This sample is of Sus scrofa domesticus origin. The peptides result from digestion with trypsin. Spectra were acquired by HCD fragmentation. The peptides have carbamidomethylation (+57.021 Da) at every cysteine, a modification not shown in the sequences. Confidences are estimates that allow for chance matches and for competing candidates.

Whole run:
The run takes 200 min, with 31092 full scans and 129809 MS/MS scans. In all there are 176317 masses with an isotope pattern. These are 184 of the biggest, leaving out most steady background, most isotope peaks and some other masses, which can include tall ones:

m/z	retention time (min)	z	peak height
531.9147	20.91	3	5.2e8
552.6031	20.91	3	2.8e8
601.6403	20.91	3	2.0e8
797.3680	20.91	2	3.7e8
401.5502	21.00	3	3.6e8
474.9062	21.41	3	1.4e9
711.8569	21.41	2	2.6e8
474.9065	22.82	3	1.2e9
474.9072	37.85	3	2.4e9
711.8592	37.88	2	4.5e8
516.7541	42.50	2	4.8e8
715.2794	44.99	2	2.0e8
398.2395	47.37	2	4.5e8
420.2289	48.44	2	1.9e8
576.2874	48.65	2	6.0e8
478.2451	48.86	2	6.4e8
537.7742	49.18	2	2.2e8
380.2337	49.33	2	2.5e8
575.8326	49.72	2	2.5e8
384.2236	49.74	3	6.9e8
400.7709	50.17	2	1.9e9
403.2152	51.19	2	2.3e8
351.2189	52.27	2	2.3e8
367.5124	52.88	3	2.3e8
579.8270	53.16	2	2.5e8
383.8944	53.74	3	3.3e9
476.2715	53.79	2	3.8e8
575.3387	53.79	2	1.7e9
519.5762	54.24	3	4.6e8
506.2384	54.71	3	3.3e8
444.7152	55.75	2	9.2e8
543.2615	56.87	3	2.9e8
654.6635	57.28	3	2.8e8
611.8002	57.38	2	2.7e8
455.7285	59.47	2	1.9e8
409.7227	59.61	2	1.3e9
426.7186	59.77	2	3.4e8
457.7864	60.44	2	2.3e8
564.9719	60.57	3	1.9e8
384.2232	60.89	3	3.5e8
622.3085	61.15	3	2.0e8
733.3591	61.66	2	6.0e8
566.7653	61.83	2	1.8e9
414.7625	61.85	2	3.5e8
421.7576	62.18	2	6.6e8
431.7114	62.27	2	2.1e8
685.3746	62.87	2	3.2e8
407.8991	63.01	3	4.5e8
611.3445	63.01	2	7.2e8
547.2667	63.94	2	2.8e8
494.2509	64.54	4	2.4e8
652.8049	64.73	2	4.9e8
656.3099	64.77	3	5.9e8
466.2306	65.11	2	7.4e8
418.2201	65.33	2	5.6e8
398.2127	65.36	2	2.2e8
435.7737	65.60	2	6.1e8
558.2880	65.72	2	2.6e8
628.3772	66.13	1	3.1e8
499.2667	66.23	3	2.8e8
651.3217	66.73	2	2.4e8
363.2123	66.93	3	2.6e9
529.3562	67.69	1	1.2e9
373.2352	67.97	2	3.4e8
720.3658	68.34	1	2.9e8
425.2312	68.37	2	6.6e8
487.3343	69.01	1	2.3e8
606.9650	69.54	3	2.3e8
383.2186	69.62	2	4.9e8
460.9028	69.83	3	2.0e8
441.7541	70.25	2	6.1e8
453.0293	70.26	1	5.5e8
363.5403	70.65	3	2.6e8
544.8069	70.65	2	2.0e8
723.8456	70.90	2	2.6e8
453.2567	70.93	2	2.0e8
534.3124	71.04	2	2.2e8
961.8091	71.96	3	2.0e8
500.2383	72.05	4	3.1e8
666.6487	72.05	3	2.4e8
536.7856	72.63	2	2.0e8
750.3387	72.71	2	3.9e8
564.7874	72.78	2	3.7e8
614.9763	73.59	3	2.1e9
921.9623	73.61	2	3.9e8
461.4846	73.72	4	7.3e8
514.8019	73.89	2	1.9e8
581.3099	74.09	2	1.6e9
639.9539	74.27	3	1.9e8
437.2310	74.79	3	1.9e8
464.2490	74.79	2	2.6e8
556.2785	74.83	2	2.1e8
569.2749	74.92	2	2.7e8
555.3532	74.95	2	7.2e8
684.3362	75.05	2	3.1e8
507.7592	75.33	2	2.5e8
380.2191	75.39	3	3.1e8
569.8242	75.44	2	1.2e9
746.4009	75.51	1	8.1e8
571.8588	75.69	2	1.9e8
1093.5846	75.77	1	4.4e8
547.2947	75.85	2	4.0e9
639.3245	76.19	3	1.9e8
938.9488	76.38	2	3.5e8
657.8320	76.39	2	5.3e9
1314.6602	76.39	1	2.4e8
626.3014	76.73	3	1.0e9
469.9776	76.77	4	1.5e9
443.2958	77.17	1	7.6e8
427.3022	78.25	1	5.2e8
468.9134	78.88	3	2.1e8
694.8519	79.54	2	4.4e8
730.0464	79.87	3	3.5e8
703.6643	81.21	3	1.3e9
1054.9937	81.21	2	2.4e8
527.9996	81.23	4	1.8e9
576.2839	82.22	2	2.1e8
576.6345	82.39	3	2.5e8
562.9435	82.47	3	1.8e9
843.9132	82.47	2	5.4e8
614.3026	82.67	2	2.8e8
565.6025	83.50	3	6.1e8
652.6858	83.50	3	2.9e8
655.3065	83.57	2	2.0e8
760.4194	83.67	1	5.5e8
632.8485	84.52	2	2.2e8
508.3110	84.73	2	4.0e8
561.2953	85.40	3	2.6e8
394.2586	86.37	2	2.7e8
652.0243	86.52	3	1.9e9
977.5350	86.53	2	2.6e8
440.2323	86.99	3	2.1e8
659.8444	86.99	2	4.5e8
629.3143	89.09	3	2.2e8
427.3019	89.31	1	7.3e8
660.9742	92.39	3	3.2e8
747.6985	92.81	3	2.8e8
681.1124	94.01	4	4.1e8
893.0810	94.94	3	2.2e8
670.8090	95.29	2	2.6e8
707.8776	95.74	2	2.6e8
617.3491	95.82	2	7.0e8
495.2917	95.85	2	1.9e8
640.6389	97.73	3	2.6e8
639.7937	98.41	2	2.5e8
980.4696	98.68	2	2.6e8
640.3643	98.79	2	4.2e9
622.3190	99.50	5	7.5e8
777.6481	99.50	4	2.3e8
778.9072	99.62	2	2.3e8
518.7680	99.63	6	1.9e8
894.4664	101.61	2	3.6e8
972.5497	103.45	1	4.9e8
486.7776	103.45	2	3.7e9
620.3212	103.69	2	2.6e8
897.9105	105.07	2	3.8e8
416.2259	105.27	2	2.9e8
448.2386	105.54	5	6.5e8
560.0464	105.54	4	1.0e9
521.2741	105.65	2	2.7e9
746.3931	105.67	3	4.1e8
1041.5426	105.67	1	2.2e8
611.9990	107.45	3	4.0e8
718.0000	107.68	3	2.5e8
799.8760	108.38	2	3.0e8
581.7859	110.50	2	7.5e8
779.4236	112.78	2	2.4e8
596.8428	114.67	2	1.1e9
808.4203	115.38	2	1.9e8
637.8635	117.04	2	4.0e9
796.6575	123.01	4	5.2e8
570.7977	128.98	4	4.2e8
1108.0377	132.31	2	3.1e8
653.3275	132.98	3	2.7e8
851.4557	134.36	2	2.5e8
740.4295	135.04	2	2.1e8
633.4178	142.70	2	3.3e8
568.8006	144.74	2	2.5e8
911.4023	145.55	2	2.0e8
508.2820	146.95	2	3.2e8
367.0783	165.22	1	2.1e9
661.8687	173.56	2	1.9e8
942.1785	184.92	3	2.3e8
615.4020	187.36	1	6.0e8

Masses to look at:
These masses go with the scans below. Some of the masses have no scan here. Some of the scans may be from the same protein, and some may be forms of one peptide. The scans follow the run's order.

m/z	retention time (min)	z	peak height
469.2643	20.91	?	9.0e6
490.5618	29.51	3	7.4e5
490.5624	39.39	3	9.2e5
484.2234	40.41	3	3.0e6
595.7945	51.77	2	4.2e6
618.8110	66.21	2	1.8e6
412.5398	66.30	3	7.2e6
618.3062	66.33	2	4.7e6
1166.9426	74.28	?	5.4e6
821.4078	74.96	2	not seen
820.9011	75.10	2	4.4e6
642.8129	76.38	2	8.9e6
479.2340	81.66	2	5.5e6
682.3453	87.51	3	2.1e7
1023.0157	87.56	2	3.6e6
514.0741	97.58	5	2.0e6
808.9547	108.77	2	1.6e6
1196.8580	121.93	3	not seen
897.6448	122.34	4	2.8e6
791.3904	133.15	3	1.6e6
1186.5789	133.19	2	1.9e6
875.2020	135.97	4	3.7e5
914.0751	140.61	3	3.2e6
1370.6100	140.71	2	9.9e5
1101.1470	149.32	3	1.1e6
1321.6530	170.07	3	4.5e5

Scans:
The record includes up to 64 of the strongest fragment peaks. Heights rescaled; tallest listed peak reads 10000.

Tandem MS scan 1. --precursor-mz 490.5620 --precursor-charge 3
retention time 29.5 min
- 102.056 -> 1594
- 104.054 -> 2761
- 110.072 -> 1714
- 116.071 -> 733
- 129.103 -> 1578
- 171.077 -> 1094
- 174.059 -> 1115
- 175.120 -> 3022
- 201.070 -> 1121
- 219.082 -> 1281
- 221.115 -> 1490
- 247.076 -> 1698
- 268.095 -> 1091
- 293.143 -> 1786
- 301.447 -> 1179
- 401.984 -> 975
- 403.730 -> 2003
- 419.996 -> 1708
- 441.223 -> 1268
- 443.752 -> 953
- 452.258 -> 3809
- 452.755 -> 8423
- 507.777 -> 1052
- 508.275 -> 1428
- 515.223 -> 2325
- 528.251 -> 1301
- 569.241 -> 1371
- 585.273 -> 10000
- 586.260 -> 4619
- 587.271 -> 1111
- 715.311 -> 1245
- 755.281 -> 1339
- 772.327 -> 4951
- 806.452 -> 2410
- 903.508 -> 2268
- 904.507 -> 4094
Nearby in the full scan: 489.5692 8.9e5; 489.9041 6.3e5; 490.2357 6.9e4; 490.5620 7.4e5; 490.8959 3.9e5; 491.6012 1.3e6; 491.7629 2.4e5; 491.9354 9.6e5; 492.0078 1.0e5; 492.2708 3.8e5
Rank 1: (carb)-DREAAEGLGSHER (moderate)
Source protein: Calpain-2 catalytic subunit (A0A8D1V4E1), if the peptide is right
Fragment annotation:
imm E 102.06
imm H 110.07
y1 175.12
y3++ 221.12
y5++ 293.14
y3 441.22
b4 515.22
y4 528.25
b5-NH3 569.24
y5 585.27
b5 586.26
b6 715.31
b7 772.33

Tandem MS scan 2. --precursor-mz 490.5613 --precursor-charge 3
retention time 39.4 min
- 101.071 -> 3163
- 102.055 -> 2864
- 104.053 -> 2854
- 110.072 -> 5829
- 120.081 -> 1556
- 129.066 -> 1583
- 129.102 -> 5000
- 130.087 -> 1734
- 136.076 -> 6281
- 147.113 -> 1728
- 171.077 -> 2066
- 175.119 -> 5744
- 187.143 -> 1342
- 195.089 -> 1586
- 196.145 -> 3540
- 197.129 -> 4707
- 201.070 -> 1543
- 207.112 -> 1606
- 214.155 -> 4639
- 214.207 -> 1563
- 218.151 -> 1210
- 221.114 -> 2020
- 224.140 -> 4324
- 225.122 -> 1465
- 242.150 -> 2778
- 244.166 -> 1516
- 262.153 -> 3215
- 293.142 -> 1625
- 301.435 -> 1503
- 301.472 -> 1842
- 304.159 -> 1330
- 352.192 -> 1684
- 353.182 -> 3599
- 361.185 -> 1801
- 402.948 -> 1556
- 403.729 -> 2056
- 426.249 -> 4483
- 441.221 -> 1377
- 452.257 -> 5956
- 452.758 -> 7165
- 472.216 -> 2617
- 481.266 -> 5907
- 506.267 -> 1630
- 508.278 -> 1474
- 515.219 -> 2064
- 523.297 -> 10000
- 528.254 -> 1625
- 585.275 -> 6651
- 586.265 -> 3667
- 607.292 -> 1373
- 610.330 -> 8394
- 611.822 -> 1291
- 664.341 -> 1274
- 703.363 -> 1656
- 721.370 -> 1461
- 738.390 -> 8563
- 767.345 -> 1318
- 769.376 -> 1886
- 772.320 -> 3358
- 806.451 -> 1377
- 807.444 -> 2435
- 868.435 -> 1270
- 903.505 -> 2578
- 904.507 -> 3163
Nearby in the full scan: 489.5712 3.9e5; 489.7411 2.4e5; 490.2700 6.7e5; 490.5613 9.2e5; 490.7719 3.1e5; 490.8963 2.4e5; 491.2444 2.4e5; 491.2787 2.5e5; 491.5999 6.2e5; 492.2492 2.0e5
Rank 1: (carb)-DREAAEGLGSHER (very weak)
Source protein: Calpain-2 catalytic subunit (A0A8D1V4E1), if the peptide is right
Fragment annotation:
imm E 102.06
imm H 110.07
y1 175.12
y3++ 221.11
y5++ 293.14
y2 304.16
y3 441.22
b4 515.22
y4 528.25
y5 585.28
b5 586.27
b7 772.32

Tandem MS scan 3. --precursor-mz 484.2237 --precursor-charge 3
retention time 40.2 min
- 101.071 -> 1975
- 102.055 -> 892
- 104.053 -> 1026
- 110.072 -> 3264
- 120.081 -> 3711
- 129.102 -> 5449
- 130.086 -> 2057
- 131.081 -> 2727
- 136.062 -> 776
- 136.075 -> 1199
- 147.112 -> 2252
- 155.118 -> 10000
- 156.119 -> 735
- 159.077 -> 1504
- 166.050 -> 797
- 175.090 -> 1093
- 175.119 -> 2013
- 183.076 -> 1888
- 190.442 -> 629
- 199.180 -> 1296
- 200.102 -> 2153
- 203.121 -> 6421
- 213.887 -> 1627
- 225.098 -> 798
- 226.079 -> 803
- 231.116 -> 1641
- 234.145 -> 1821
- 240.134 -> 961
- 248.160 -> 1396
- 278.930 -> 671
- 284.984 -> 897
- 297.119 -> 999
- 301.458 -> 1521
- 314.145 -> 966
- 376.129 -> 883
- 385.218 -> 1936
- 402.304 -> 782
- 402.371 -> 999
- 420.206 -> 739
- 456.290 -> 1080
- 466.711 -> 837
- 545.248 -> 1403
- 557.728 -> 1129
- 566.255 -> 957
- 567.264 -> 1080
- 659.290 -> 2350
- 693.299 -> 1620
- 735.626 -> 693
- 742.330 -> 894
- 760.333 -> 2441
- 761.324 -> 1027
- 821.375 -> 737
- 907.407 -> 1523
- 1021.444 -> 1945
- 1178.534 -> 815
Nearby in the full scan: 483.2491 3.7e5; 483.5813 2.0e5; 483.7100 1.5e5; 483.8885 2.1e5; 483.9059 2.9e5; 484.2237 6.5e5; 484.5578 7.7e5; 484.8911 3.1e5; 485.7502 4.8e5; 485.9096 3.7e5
Rank 1: VMAQNFTNCHTK (very strong)
Source protein: Ras GTPase-activating protein-binding protein 1 (G3BP1, A0A286ZTN5)
Fragment annotation:
imm Q 101.07
imm M 104.05
imm H 110.07
imm F 120.08
y1-H2O 129.10
y1-NH3 130.09
y1 147.11
a2 203.12
b2 231.12
y2 248.16
int. AQN 314.15
int. TNC 376.13
y3 385.22
y4 545.25
y9-H2O++ 566.26
y5 659.29
y6-H2O 742.33
y6 760.33
y7 907.41
y8 1021.44

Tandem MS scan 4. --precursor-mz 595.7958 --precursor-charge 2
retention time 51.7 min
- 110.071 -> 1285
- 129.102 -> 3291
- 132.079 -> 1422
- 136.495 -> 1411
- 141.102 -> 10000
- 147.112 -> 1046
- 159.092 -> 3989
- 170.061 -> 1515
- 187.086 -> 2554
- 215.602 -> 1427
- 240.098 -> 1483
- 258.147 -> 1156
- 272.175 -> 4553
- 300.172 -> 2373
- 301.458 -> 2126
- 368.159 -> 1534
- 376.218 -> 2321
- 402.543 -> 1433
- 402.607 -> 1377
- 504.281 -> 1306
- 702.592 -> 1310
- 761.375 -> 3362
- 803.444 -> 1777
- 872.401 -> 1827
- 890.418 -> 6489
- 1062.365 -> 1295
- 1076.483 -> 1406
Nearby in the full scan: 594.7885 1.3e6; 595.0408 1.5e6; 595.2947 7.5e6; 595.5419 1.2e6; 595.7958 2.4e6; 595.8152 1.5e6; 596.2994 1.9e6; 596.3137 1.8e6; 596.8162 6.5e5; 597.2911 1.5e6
Rank 1: LWEEQQAASK at M+1 (very strong)
Source protein: PRKCSH beta subunit of glucosidase II (PRKCSH, A0A8D1B299)
Fragment annotation:
y1-H2O 129.10
y1 147.11
imm W 159.09
a2 272.18
b2 300.17
y4 376.22
y5 504.28
y7 761.38
y8-H2O 872.40
y8 890.42
y9 1076.48

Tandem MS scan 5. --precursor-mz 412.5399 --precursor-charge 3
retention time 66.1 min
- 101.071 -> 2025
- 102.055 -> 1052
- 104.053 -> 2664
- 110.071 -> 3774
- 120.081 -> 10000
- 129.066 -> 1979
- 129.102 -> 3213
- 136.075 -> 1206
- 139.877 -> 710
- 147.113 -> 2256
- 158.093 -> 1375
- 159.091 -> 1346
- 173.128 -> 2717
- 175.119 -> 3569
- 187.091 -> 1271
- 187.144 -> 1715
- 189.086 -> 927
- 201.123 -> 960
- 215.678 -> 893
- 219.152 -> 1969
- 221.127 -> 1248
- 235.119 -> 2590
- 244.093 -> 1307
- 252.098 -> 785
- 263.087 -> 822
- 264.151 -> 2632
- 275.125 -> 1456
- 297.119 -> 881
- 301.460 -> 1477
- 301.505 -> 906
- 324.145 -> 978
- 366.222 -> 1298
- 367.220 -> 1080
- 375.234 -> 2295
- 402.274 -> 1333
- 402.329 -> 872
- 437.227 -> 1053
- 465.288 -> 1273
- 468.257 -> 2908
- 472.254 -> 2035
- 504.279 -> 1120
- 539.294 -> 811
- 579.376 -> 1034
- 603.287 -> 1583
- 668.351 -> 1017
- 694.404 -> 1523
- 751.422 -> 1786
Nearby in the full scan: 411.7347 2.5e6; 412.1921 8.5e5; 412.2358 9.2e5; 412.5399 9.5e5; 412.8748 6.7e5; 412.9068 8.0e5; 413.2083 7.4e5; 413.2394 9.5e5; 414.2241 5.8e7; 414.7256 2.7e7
Rank 1: SLRDMEESIR (strong)
Source protein: PRKCSH beta subunit of glucosidase II (PRKCSH, A0A8D1B299)
Fragment annotation:
imm E 102.06
imm M 104.05
y1-NH3 158.09
a2 173.13
y1 175.12
b2 201.12
y3 375.23
b4 472.25
y4 504.28
b5 603.29

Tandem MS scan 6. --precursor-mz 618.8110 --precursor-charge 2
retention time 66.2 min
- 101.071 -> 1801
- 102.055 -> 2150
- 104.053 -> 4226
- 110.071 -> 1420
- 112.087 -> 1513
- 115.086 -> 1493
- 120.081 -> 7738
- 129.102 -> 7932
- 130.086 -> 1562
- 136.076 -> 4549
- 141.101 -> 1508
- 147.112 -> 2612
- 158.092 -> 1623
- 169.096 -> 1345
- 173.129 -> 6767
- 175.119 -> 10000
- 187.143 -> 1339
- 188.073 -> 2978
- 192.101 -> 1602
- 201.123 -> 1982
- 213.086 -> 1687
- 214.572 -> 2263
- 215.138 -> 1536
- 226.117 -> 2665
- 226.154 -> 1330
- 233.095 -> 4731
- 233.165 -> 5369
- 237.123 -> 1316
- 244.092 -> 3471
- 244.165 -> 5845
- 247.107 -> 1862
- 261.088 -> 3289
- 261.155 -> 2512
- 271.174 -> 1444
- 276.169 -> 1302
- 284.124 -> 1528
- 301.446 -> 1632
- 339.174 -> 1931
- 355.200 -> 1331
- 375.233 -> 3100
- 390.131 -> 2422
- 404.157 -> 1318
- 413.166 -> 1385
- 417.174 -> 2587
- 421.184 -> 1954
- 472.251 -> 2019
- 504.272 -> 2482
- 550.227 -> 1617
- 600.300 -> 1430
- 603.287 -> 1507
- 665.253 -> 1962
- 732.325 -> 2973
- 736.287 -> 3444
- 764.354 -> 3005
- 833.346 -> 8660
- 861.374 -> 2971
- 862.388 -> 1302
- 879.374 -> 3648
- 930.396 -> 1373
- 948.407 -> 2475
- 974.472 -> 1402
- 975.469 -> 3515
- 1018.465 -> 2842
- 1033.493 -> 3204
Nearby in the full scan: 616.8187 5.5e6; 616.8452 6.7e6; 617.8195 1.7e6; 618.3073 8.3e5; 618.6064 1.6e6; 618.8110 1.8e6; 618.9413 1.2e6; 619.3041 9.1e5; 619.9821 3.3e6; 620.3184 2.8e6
Rank 1: SLRDMEESIR at M+1 (very strong)
Source protein: PRKCSH beta subunit of glucosidase II (PRKCSH, A0A8D1B299)
Fragment annotation:
imm E 102.06
imm M 104.05
imm R-NH3 112.09
y1-NH3 158.09
a2 173.13
y1 175.12
b2 201.12
y2-NH3 271.17
y3 375.23
int. MEE 390.13
b4 472.25
y4 504.27
b5 603.29
b6 732.33
y6 764.35
b7 861.37
y7 879.37
b8-H2O 930.40
b8 948.41
y8-NH3 1018.47

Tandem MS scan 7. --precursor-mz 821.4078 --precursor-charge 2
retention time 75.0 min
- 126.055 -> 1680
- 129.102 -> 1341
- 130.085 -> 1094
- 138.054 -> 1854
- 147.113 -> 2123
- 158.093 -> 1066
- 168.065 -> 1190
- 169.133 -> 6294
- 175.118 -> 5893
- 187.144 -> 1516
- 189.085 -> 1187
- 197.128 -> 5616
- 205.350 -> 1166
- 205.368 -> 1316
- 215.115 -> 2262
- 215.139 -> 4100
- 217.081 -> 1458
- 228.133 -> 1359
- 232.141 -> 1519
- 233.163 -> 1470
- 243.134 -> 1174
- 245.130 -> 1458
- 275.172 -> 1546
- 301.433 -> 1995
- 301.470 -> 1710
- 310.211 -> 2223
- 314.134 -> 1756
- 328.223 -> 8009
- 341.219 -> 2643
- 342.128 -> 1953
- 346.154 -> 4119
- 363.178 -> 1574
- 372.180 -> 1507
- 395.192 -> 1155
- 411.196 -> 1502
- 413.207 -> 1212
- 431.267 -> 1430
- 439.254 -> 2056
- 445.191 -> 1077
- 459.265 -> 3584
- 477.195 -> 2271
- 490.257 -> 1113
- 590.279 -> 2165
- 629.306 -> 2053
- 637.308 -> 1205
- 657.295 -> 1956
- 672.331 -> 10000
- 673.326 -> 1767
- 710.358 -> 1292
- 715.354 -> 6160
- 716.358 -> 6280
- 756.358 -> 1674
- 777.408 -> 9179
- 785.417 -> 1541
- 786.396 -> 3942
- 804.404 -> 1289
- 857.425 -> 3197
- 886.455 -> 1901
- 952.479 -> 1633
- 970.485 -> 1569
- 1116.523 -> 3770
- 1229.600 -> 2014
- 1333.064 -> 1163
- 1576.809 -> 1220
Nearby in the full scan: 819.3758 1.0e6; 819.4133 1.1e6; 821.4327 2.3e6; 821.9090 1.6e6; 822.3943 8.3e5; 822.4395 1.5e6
Rank 1: SEPVLEEAAPEDVQK at M+1 (very strong)
Source protein: Ras GTPase-activating protein-binding protein 1 (G3BP1, A0A286ZTN5)
Fragment annotation:
y1-H2O 129.10
y1-NH3 130.09
y1 147.11
a2 189.09
b2 217.08
y2 275.17
b3 314.13
b4-H2O 395.19
b4 413.21
b6-H2O 637.31
y6 715.35
y6 iso1 716.36
y7 786.40
y8 857.43

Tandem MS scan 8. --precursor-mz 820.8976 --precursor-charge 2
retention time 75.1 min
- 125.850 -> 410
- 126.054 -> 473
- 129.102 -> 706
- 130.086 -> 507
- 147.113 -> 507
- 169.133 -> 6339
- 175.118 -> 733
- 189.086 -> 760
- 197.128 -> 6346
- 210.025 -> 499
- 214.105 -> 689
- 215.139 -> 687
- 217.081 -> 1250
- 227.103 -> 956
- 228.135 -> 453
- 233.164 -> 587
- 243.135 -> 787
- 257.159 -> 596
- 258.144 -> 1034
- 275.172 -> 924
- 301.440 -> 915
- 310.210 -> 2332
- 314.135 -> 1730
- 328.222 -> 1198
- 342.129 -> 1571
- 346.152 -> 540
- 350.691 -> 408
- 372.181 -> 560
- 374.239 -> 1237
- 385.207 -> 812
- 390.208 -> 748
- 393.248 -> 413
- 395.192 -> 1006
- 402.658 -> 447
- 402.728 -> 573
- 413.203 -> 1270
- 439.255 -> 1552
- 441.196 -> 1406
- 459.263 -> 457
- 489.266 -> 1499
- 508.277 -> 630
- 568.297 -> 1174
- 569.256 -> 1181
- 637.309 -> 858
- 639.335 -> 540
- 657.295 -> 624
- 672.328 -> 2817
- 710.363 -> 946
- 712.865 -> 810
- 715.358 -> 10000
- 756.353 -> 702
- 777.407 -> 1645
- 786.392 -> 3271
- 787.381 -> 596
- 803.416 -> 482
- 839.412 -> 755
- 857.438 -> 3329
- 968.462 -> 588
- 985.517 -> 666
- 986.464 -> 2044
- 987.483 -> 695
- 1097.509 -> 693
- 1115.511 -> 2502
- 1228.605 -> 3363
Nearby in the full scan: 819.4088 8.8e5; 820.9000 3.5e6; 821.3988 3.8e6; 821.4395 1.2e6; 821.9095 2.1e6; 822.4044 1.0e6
Rank 1: SEPVLEEAAPEDVQK (strong)
Source protein: Ras GTPase-activating protein-binding protein 1 (G3BP1, A0A286ZTN5)
Fragment annotation:
y1-H2O 129.10
y1-NH3 130.09
y1 147.11
int. PV-CO 169.13
a2 189.09
int. PV 197.13
int. LE-CO 215.14
b2 217.08
int. EP 227.10
int. VQ 228.14
int. LE 243.14
y2-H2O 257.16
y2-NH3 258.14
y2 275.17
int. PVL 310.21
b3 314.14
int. PED 342.13
y3 374.24
a4 385.21
b4-H2O 395.19
b4 413.20
int. EPVL 439.26
int. PEDV 441.20
y4 489.27
b5-H2O 508.28
int. PVLEE 568.30
int. PEDVQ 569.26
b6-H2O 637.31
int. PVLEEA 639.34
y13++ 712.87
y6 715.36
y7 786.39
y8-H2O 839.41
y8 857.44
y9-H2O 968.46
y9 986.46
y10-H2O 1097.51
y10 1115.51
y11 1228.61

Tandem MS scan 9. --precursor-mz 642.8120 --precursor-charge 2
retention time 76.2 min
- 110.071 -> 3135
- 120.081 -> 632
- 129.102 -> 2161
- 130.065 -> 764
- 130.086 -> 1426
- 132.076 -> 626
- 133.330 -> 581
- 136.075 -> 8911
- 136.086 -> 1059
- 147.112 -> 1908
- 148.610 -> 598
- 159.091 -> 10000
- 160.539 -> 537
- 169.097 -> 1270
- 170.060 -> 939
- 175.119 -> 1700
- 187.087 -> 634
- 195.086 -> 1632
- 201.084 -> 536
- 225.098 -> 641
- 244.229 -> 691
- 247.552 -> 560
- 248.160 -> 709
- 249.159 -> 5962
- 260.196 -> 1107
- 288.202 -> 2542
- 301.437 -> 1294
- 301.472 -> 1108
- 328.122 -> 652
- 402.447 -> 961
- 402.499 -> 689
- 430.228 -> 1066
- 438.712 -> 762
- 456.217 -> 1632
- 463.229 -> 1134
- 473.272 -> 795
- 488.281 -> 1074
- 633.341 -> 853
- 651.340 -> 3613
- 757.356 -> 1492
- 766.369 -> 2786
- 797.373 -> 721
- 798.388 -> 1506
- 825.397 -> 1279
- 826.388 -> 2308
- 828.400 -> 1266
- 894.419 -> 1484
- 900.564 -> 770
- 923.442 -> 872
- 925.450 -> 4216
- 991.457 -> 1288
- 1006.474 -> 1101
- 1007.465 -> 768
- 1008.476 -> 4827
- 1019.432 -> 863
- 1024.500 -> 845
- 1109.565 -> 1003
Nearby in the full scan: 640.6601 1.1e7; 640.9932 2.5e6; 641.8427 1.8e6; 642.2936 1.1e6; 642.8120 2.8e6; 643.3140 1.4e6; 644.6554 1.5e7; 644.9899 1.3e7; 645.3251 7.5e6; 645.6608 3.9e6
Rank 1: YLNQDYAELR (very strong)
Source protein: Calpain-2 catalytic subunit (A0A8D1V4E1)
Fragment annotation:
imm Y 136.08
y1 175.12
a2 249.16
y2 288.20
y7-H2O++ 438.71
y4 488.28
y5-H2O 633.34
y5 651.34
y6 766.37
y7 894.42
y8-NH3 991.46
y8 1008.48

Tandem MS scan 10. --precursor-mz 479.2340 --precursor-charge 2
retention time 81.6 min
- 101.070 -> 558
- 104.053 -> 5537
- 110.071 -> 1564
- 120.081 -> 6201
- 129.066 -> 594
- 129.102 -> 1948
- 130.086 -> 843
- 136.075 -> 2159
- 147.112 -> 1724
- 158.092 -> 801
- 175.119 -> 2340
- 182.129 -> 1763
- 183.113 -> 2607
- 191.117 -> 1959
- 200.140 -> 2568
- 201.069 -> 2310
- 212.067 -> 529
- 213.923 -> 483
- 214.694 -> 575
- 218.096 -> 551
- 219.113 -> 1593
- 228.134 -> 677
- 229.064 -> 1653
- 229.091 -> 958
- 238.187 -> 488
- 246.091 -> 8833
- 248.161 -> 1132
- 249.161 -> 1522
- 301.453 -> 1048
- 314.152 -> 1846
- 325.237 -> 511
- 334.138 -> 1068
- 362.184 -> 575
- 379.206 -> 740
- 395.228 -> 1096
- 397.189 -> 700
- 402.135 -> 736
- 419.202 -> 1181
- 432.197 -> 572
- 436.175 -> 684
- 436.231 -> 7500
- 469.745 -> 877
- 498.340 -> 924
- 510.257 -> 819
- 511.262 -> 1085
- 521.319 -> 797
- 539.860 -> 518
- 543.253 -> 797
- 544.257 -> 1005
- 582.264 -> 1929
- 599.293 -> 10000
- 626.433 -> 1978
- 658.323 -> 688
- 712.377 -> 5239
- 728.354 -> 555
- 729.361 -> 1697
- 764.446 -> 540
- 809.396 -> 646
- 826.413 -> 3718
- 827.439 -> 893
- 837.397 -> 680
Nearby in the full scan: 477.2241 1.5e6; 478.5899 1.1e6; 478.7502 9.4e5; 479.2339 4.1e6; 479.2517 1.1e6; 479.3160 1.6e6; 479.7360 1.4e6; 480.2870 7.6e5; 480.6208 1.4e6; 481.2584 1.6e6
Rank 1: MNIYGGFR (very strong)
Source protein: Mitochondrial adenyl nucleotide antiporter SLC25A24 (SLC25A24, F6Q4L6)
Fragment annotation:
imm M 104.05
imm F 120.08
imm Y 136.08
y1-NH3 158.09
y1 175.12
int. NI-CO 200.14
a2 218.10
int. NI 228.13
b2-NH3 229.06
b2 246.09
y3-NH3 362.18
y3 379.21
y4-NH3 419.20
y4 436.23
y5-NH3 582.26
y5 599.29
y6 712.38
y7-NH3 809.40
y7 826.41

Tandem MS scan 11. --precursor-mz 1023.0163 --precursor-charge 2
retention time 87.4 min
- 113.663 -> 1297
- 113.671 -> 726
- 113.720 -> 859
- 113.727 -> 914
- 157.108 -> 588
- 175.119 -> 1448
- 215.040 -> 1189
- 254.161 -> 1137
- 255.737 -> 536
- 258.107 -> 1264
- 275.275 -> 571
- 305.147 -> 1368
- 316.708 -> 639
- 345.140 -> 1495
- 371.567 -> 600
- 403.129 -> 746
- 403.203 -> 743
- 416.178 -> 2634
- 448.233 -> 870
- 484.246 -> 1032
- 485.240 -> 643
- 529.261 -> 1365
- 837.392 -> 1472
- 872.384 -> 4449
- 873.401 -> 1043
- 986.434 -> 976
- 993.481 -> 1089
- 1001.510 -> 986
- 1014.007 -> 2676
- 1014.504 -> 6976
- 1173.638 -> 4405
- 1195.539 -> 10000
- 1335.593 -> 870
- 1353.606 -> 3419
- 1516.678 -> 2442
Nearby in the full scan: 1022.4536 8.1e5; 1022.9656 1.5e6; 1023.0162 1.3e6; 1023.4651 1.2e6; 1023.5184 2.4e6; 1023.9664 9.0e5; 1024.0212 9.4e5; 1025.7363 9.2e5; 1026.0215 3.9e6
Rank 1: RPTEICDNPQFIIGGATR (strong)
Source protein: Calpain-2 catalytic subunit (A0A8D1V4E1)
Fragment annotation:
y1-H2O 157.11
y1 175.12
b2 254.16
b4 484.25
y15-NH3++ 837.39
b7 872.38
b8 986.43
precursor-H2O++ 1014.01
precursor-NH3++ 1014.50
y11 1173.64

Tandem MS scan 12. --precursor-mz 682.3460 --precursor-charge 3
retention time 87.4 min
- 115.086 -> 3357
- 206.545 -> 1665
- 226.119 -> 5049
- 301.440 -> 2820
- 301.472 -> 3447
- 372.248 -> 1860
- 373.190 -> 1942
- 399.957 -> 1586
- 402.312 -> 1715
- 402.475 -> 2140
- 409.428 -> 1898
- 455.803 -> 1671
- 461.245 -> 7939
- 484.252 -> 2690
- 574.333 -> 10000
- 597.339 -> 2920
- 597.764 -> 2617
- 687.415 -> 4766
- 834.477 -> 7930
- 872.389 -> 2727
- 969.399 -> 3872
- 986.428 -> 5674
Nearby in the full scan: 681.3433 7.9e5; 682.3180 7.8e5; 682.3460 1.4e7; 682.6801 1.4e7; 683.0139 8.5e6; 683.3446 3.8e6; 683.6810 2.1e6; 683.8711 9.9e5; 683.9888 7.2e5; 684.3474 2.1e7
Same neutral mass as scan 11, in a different charge state and at about the same time. Recurring here: scan 11's b4, b7 and b8.
Rank 1: RPTEICDNPQFIIGGATR (strong)
Source protein: Calpain-2 catalytic subunit (A0A8D1V4E1)
Fragment annotation:
int. PQ 226.12
y5 461.25
b4 484.25
y6 574.33
b5 597.34
b10-NH3++ 597.76
y7 687.42
y8 834.48
b7 872.39
b8-NH3 969.40
b8 986.43

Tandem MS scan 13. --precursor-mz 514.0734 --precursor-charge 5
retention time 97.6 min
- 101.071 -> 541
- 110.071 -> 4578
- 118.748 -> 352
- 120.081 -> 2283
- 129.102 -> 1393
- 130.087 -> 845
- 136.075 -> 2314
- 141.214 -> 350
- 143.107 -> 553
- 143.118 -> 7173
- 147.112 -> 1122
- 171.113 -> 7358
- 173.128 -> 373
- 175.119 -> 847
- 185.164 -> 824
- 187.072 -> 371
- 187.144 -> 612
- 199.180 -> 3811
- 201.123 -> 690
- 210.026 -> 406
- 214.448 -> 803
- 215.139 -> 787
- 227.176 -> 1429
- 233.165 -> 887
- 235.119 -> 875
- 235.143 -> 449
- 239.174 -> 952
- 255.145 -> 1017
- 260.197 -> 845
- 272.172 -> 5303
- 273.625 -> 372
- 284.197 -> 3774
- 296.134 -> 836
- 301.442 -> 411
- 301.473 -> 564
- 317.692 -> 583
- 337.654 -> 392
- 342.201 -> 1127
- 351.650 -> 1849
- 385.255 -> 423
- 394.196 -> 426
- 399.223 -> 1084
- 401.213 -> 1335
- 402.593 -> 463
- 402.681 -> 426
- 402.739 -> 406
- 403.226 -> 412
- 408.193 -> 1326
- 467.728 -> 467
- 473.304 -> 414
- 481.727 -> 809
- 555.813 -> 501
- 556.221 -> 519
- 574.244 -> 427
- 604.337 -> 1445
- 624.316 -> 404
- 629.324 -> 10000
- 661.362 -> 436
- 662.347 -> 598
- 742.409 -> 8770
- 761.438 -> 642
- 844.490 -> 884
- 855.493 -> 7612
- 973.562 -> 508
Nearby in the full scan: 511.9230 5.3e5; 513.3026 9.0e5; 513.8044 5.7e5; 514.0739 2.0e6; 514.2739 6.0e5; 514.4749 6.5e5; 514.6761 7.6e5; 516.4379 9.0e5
Rank 1: HPDSHQLFIGNLPHEVDKLELK (strong)
Source protein: Ras GTPase-activating protein-binding protein 1 (G3BP1, A0A286ZTN5)
Fragment annotation:
imm Q 101.07
imm H 110.07
imm F 120.08
y1-H2O 129.10
y1-NH3 130.09
y1 147.11
b2 235.12
y2 260.20
b6++ 351.65
y10+++ 403.23
b7++ 408.19
b8++ 481.73
y9++ 555.81
b5-H2O 556.22
b5 574.24
y10++ 604.34
y8 973.56

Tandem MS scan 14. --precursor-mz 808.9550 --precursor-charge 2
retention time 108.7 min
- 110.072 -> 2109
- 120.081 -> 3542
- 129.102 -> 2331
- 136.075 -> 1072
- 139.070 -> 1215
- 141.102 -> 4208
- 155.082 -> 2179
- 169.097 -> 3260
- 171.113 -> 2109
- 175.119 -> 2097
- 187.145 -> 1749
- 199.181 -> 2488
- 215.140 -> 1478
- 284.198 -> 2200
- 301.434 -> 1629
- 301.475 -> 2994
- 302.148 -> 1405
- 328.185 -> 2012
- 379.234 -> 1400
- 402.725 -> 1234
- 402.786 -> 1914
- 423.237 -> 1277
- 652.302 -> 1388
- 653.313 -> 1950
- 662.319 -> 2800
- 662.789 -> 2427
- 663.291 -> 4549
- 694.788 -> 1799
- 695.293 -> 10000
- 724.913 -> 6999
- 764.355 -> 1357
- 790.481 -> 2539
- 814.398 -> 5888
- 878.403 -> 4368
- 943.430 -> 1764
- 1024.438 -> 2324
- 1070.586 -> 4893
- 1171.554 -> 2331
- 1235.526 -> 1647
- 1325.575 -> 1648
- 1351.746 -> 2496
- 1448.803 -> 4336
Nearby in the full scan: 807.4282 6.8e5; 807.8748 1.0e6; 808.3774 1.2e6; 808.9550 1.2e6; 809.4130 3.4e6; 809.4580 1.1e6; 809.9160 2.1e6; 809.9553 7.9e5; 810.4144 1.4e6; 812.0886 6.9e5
Rank 1: APPPIAPSLLEQEVR (strong)
Source protein: MISP family member 3 (MISP3, F1SD56)
Fragment annotation:
a2 141.10
b2 169.10
y1 175.12
int. PPIA 379.23
y13++ 724.91
y9 1070.59
y12 1351.75
y13 1448.80

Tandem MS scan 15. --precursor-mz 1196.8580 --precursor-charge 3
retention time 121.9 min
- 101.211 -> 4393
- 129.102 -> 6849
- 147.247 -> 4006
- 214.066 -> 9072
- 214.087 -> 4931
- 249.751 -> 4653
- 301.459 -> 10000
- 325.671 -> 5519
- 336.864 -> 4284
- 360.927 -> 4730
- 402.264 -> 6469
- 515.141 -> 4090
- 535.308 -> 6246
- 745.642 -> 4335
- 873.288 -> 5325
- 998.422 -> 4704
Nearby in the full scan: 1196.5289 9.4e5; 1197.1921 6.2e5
Rank 1: KADYQVVDDEIEADLEENDASEDDIDDGFRR at M+2 (weak)
Source protein: Calpain-2 catalytic subunit (A0A8D1V4E1), if the peptide is right
Fragment annotation:
y5++ 325.67
y4 535.31
y17++ 998.42

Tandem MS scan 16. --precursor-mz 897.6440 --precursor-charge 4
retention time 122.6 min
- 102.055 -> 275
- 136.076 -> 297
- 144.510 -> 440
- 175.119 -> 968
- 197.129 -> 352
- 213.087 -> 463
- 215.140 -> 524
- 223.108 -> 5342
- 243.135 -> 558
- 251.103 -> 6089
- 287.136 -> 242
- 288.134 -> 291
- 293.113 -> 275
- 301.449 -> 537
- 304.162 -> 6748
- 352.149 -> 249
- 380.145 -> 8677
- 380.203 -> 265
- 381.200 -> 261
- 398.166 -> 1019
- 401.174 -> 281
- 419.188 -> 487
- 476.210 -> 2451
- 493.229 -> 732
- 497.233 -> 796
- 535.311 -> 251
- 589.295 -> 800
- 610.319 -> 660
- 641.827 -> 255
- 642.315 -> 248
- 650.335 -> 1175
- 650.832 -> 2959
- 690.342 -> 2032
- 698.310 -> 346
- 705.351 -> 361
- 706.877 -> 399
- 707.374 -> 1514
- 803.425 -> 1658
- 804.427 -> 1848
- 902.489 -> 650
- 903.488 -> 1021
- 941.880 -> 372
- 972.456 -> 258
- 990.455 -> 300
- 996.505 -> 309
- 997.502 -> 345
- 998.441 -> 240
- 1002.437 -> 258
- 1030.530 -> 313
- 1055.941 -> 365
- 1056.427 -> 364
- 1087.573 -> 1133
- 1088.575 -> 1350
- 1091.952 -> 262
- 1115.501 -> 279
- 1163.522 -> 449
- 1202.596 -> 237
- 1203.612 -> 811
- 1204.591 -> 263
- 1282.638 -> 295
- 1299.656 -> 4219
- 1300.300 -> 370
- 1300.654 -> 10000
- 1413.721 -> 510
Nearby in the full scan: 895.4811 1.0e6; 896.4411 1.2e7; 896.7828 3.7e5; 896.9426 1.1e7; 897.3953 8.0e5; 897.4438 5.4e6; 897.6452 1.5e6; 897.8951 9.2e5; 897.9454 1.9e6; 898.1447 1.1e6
Rank 1: KADYQVVDDEIEADLEENDASEDDIDDGFRR at M+1 (strong)
Source protein: Calpain-2 catalytic subunit (A0A8D1V4E1)
Fragment annotation:
imm E 102.06
imm Y 136.08
y1 175.12
y8++ 497.23
y4 535.31
y5 650.34
y12++ 698.31
b6 705.35
b7 804.43
y16++ 941.88
y17++ 998.44
y18++ 1055.94
b10 1163.52

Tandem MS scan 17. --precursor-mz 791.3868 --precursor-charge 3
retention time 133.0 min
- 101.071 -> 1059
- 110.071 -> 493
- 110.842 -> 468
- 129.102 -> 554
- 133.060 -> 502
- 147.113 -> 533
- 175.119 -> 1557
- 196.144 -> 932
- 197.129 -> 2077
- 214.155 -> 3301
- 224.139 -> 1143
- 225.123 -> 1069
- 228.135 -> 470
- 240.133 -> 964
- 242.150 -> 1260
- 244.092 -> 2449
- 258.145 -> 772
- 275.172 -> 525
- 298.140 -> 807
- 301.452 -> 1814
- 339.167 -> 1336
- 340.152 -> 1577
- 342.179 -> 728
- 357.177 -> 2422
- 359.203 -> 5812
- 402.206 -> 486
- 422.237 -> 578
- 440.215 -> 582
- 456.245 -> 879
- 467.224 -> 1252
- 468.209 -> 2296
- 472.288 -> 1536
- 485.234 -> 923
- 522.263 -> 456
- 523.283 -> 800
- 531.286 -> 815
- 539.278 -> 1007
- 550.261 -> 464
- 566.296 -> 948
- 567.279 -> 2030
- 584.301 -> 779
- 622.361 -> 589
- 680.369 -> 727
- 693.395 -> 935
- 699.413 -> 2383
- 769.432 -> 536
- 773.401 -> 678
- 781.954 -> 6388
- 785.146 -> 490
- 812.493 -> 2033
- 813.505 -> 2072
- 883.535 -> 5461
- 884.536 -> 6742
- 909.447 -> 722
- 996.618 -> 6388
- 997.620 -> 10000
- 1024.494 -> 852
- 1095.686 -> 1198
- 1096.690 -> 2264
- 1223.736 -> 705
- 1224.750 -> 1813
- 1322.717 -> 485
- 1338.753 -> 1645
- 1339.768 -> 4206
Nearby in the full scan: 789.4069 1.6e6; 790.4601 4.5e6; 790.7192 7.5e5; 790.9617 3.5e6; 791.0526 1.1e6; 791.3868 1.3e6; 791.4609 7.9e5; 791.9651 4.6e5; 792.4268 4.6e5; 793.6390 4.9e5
Rank 1: GSLLGCSIDITSAADSEAVTFQK at M+2 (strong)
Source protein: Calpain-2 catalytic subunit (A0A8D1V4E1)
Fragment annotation:
imm Q 101.07
y1-H2O 129.10
y1 147.11
b3-H2O 240.13
b3 258.15
y2 275.17
y3 422.24
y4 523.28
y5 622.36
y6 693.40
y9 1024.49

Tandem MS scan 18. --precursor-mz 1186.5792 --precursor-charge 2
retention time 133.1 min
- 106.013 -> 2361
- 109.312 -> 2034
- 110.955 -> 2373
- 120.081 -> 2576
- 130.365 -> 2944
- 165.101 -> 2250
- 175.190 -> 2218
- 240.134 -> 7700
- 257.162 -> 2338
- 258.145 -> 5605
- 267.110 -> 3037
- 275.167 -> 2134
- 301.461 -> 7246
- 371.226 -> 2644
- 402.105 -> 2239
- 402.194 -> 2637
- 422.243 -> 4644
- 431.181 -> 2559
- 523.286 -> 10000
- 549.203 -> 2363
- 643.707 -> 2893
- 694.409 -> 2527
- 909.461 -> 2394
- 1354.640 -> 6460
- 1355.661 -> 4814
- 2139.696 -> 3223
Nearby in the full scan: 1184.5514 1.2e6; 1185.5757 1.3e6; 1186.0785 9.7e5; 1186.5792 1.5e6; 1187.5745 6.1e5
Rank 1: GSLLGCSIDITSAADSEAVTFQK at M+2 (strong)
Source protein: Calpain-2 catalytic subunit (A0A8D1V4E1)
Fragment annotation:
imm F 120.08
b3-H2O 240.13
b3 258.15
y2 275.17
b4 371.23
y3 422.24
y4 523.29
y8 909.46
y13 1354.64

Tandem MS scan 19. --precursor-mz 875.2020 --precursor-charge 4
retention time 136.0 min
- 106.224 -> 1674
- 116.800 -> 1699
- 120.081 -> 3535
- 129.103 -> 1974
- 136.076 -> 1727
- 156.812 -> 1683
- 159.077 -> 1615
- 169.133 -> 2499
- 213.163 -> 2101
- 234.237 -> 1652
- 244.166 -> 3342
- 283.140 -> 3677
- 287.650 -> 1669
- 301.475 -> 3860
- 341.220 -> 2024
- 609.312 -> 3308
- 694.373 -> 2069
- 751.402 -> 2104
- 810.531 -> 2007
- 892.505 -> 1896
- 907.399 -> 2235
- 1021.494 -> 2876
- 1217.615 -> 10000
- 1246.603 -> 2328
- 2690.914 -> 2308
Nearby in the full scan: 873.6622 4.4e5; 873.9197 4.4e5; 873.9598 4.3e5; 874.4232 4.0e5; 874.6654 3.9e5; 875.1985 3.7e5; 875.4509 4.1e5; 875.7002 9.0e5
Rank 1: VIQAQTAFSANPANPAILSEASVPVSQDGNLYPK (weak)
Source protein: Syndecan binding protein (SDCBP, A0A8D1PT18), if the peptide is right
Fragment annotation:
imm F 120.08
y1-H2O 129.10
imm Y 136.08
int. SA 159.08
b2 213.16
y2 244.17
int. ANP 283.14
b3 341.22
y11++ 609.31
y9 1021.49
y11 1217.62

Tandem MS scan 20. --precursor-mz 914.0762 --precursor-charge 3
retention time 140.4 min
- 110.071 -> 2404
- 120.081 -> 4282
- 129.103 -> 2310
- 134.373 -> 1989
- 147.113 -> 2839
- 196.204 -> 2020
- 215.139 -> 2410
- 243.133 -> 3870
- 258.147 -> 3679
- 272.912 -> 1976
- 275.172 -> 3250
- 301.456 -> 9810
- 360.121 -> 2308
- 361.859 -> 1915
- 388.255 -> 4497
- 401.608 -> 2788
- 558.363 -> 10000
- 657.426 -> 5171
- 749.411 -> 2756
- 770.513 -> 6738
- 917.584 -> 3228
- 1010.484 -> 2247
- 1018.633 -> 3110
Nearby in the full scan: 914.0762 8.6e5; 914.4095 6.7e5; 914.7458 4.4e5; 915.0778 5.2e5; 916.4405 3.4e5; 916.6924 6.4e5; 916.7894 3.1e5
Rank 1: LEEEDEDQEDGESGCTFLVGLIQK (strong)
Source protein: Calpain-2 catalytic subunit (A0A8D1V4E1)
Fragment annotation:
imm F 120.08
y1-H2O 129.10
y1 147.11
a2 215.14
b2 243.13
y2-NH3 258.15
y2 275.17
y3 388.26
y5 558.36
y6 657.43
y7 770.51
y8 917.58
y9 1018.63

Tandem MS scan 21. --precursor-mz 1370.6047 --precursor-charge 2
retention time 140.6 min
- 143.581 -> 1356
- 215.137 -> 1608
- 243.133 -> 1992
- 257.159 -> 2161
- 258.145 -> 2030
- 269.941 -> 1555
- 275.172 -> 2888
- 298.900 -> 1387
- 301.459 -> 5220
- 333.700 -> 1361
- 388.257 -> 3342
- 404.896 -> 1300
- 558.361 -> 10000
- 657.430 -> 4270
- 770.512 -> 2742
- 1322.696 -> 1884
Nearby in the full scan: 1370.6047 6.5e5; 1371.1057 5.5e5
The same neutral mass as scan 20, in a different charge state and at about the same time. Recurring here: that scan's b2, y2, y3, y5, y6 and y7.
Rank 1: LEEEDEDQEDGESGCTFLVGLIQK (strong)
Source protein: Calpain-2 catalytic subunit (A0A8D1V4E1)
Fragment annotation:
a2 215.14
b2 243.13
y2-H2O 257.16
y2-NH3 258.15
y2 275.17
y3 388.26
y5 558.36
y6 657.43
y7 770.51
y12 1322.70

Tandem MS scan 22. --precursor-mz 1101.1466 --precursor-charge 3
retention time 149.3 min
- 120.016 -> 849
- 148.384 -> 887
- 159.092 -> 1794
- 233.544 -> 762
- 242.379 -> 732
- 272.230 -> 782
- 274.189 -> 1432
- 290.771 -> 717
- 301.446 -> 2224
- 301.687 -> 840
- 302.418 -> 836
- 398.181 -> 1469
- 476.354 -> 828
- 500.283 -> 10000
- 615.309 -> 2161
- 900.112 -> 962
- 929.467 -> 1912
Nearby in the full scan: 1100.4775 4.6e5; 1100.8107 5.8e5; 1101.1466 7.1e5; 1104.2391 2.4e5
Rank 1: NPWGEVEWTGQWNDNCPNWNTVDPEVR at M+2 (weak)
Source protein: Calpain-2 catalytic subunit (A0A8D1V4E1), if the peptide is right
Fragment annotation:
imm W 159.09
y2 274.19
b3 398.18
y4 500.28
y5 615.31
y8 929.47

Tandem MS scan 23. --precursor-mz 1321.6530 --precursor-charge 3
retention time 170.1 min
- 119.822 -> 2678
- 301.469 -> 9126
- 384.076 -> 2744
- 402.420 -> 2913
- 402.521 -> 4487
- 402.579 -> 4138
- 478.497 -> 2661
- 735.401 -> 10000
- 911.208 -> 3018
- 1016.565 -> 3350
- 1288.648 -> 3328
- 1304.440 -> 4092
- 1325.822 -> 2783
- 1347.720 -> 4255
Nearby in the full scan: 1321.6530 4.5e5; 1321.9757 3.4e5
Rank 1: YLNQDYAELRDQCLEAGALFQDPSFPALPSSLGFK at M+2 (weak)
Source protein: Calpain-2 catalytic subunit (A0A8D1V4E1), if the peptide is right
Fragment annotation:
y7 735.40
y10 1016.57
y13 1347.72

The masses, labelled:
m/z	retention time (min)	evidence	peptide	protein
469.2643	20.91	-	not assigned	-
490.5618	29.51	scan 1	(carb)-DREAAEGLGSHER (uncertain)	Calpain-2 catalytic subunit (A0A8D1V4E1), if the peptide is right
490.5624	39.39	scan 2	(carb)-DREAAEGLGSHER (only a guess)	Calpain-2 catalytic subunit (A0A8D1V4E1), if the peptide is right
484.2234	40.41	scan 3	VMAQNFTNCHTK	G3BP1
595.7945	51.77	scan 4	LWEEQQAASK at M+1	PRKCSH
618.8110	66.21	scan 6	SLRDMEESIR at M+1	PRKCSH
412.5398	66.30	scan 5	SLRDMEESIR	PRKCSH
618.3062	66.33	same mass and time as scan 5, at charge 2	SLRDMEESIR	PRKCSH
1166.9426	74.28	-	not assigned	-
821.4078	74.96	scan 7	SEPVLEEAAPEDVQK at M+1	G3BP1
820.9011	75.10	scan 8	SEPVLEEAAPEDVQK	G3BP1
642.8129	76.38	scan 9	YLNQDYAELR	Calpain-2 catalytic subunit (A0A8D1V4E1)
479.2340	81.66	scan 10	MNIYGGFR	SLC25A24
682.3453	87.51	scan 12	RPTEICDNPQFIIGGATR	Calpain-2 catalytic subunit (A0A8D1V4E1)
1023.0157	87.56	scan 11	RPTEICDNPQFIIGGATR	Calpain-2 catalytic subunit (A0A8D1V4E1)
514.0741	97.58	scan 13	HPDSHQLFIGNLPHEVDKLELK	G3BP1
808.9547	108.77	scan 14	APPPIAPSLLEQEVR	MISP3
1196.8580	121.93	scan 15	KADYQVVDDEIEADLEENDASEDDIDDGFRR at M+2 (uncertain)	Calpain-2 catalytic subunit (A0A8D1V4E1), if the peptide is right
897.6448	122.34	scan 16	KADYQVVDDEIEADLEENDASEDDIDDGFRR at M+1	Calpain-2 catalytic subunit (A0A8D1V4E1)
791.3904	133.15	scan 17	GSLLGCSIDITSAADSEAVTFQK at M+2	Calpain-2 catalytic subunit (A0A8D1V4E1)
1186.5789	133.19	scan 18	GSLLGCSIDITSAADSEAVTFQK at M+2	Calpain-2 catalytic subunit (A0A8D1V4E1)
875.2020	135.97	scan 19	VIQAQTAFSANPANPAILSEASVPVSQDGNLYPK (uncertain)	SDCBP, if the peptide is right
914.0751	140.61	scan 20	LEEEDEDQEDGESGCTFLVGLIQK	Calpain-2 catalytic subunit (A0A8D1V4E1)
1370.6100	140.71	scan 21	LEEEDEDQEDGESGCTFLVGLIQK	Calpain-2 catalytic subunit (A0A8D1V4E1)
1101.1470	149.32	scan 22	NPWGEVEWTGQWNDNCPNWNTVDPEVR at M+2 (uncertain)	Calpain-2 catalytic subunit (A0A8D1V4E1), if the peptide is right
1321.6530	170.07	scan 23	YLNQDYAELRDQCLEAGALFQDPSFPALPSSLGFK at M+2 (uncertain)	Calpain-2 catalytic subunit (A0A8D1V4E1), if the peptide is right

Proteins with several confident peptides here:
- Scans 3, 7, 8 and 13: 3 peptides of Ras GTPase-activating protein-binding protein 1 (G3BP1, A0A286ZTN5). These scans cover residues 95-106, 244-258 and 365-386 of its 495 residues.
- Scans 4, 5 and 6: 2 peptides of PRKCSH beta subunit of glucosidase II (PRKCSH, A0A8D1B299). These scans cover residues 196-205 and 392-401 of its 563 residues.
- Scans 9, 11, 12, 16, 17, 18, 20 and 21: 5 peptides of Calpain-2 catalytic subunit (A0A8D1V4E1). These scans cover residues 216-225, 266-283, 424-446, 580-603 and 695-725 of its 889 residues. Scans 1, 2, 15, 22 and 23 may belong here too.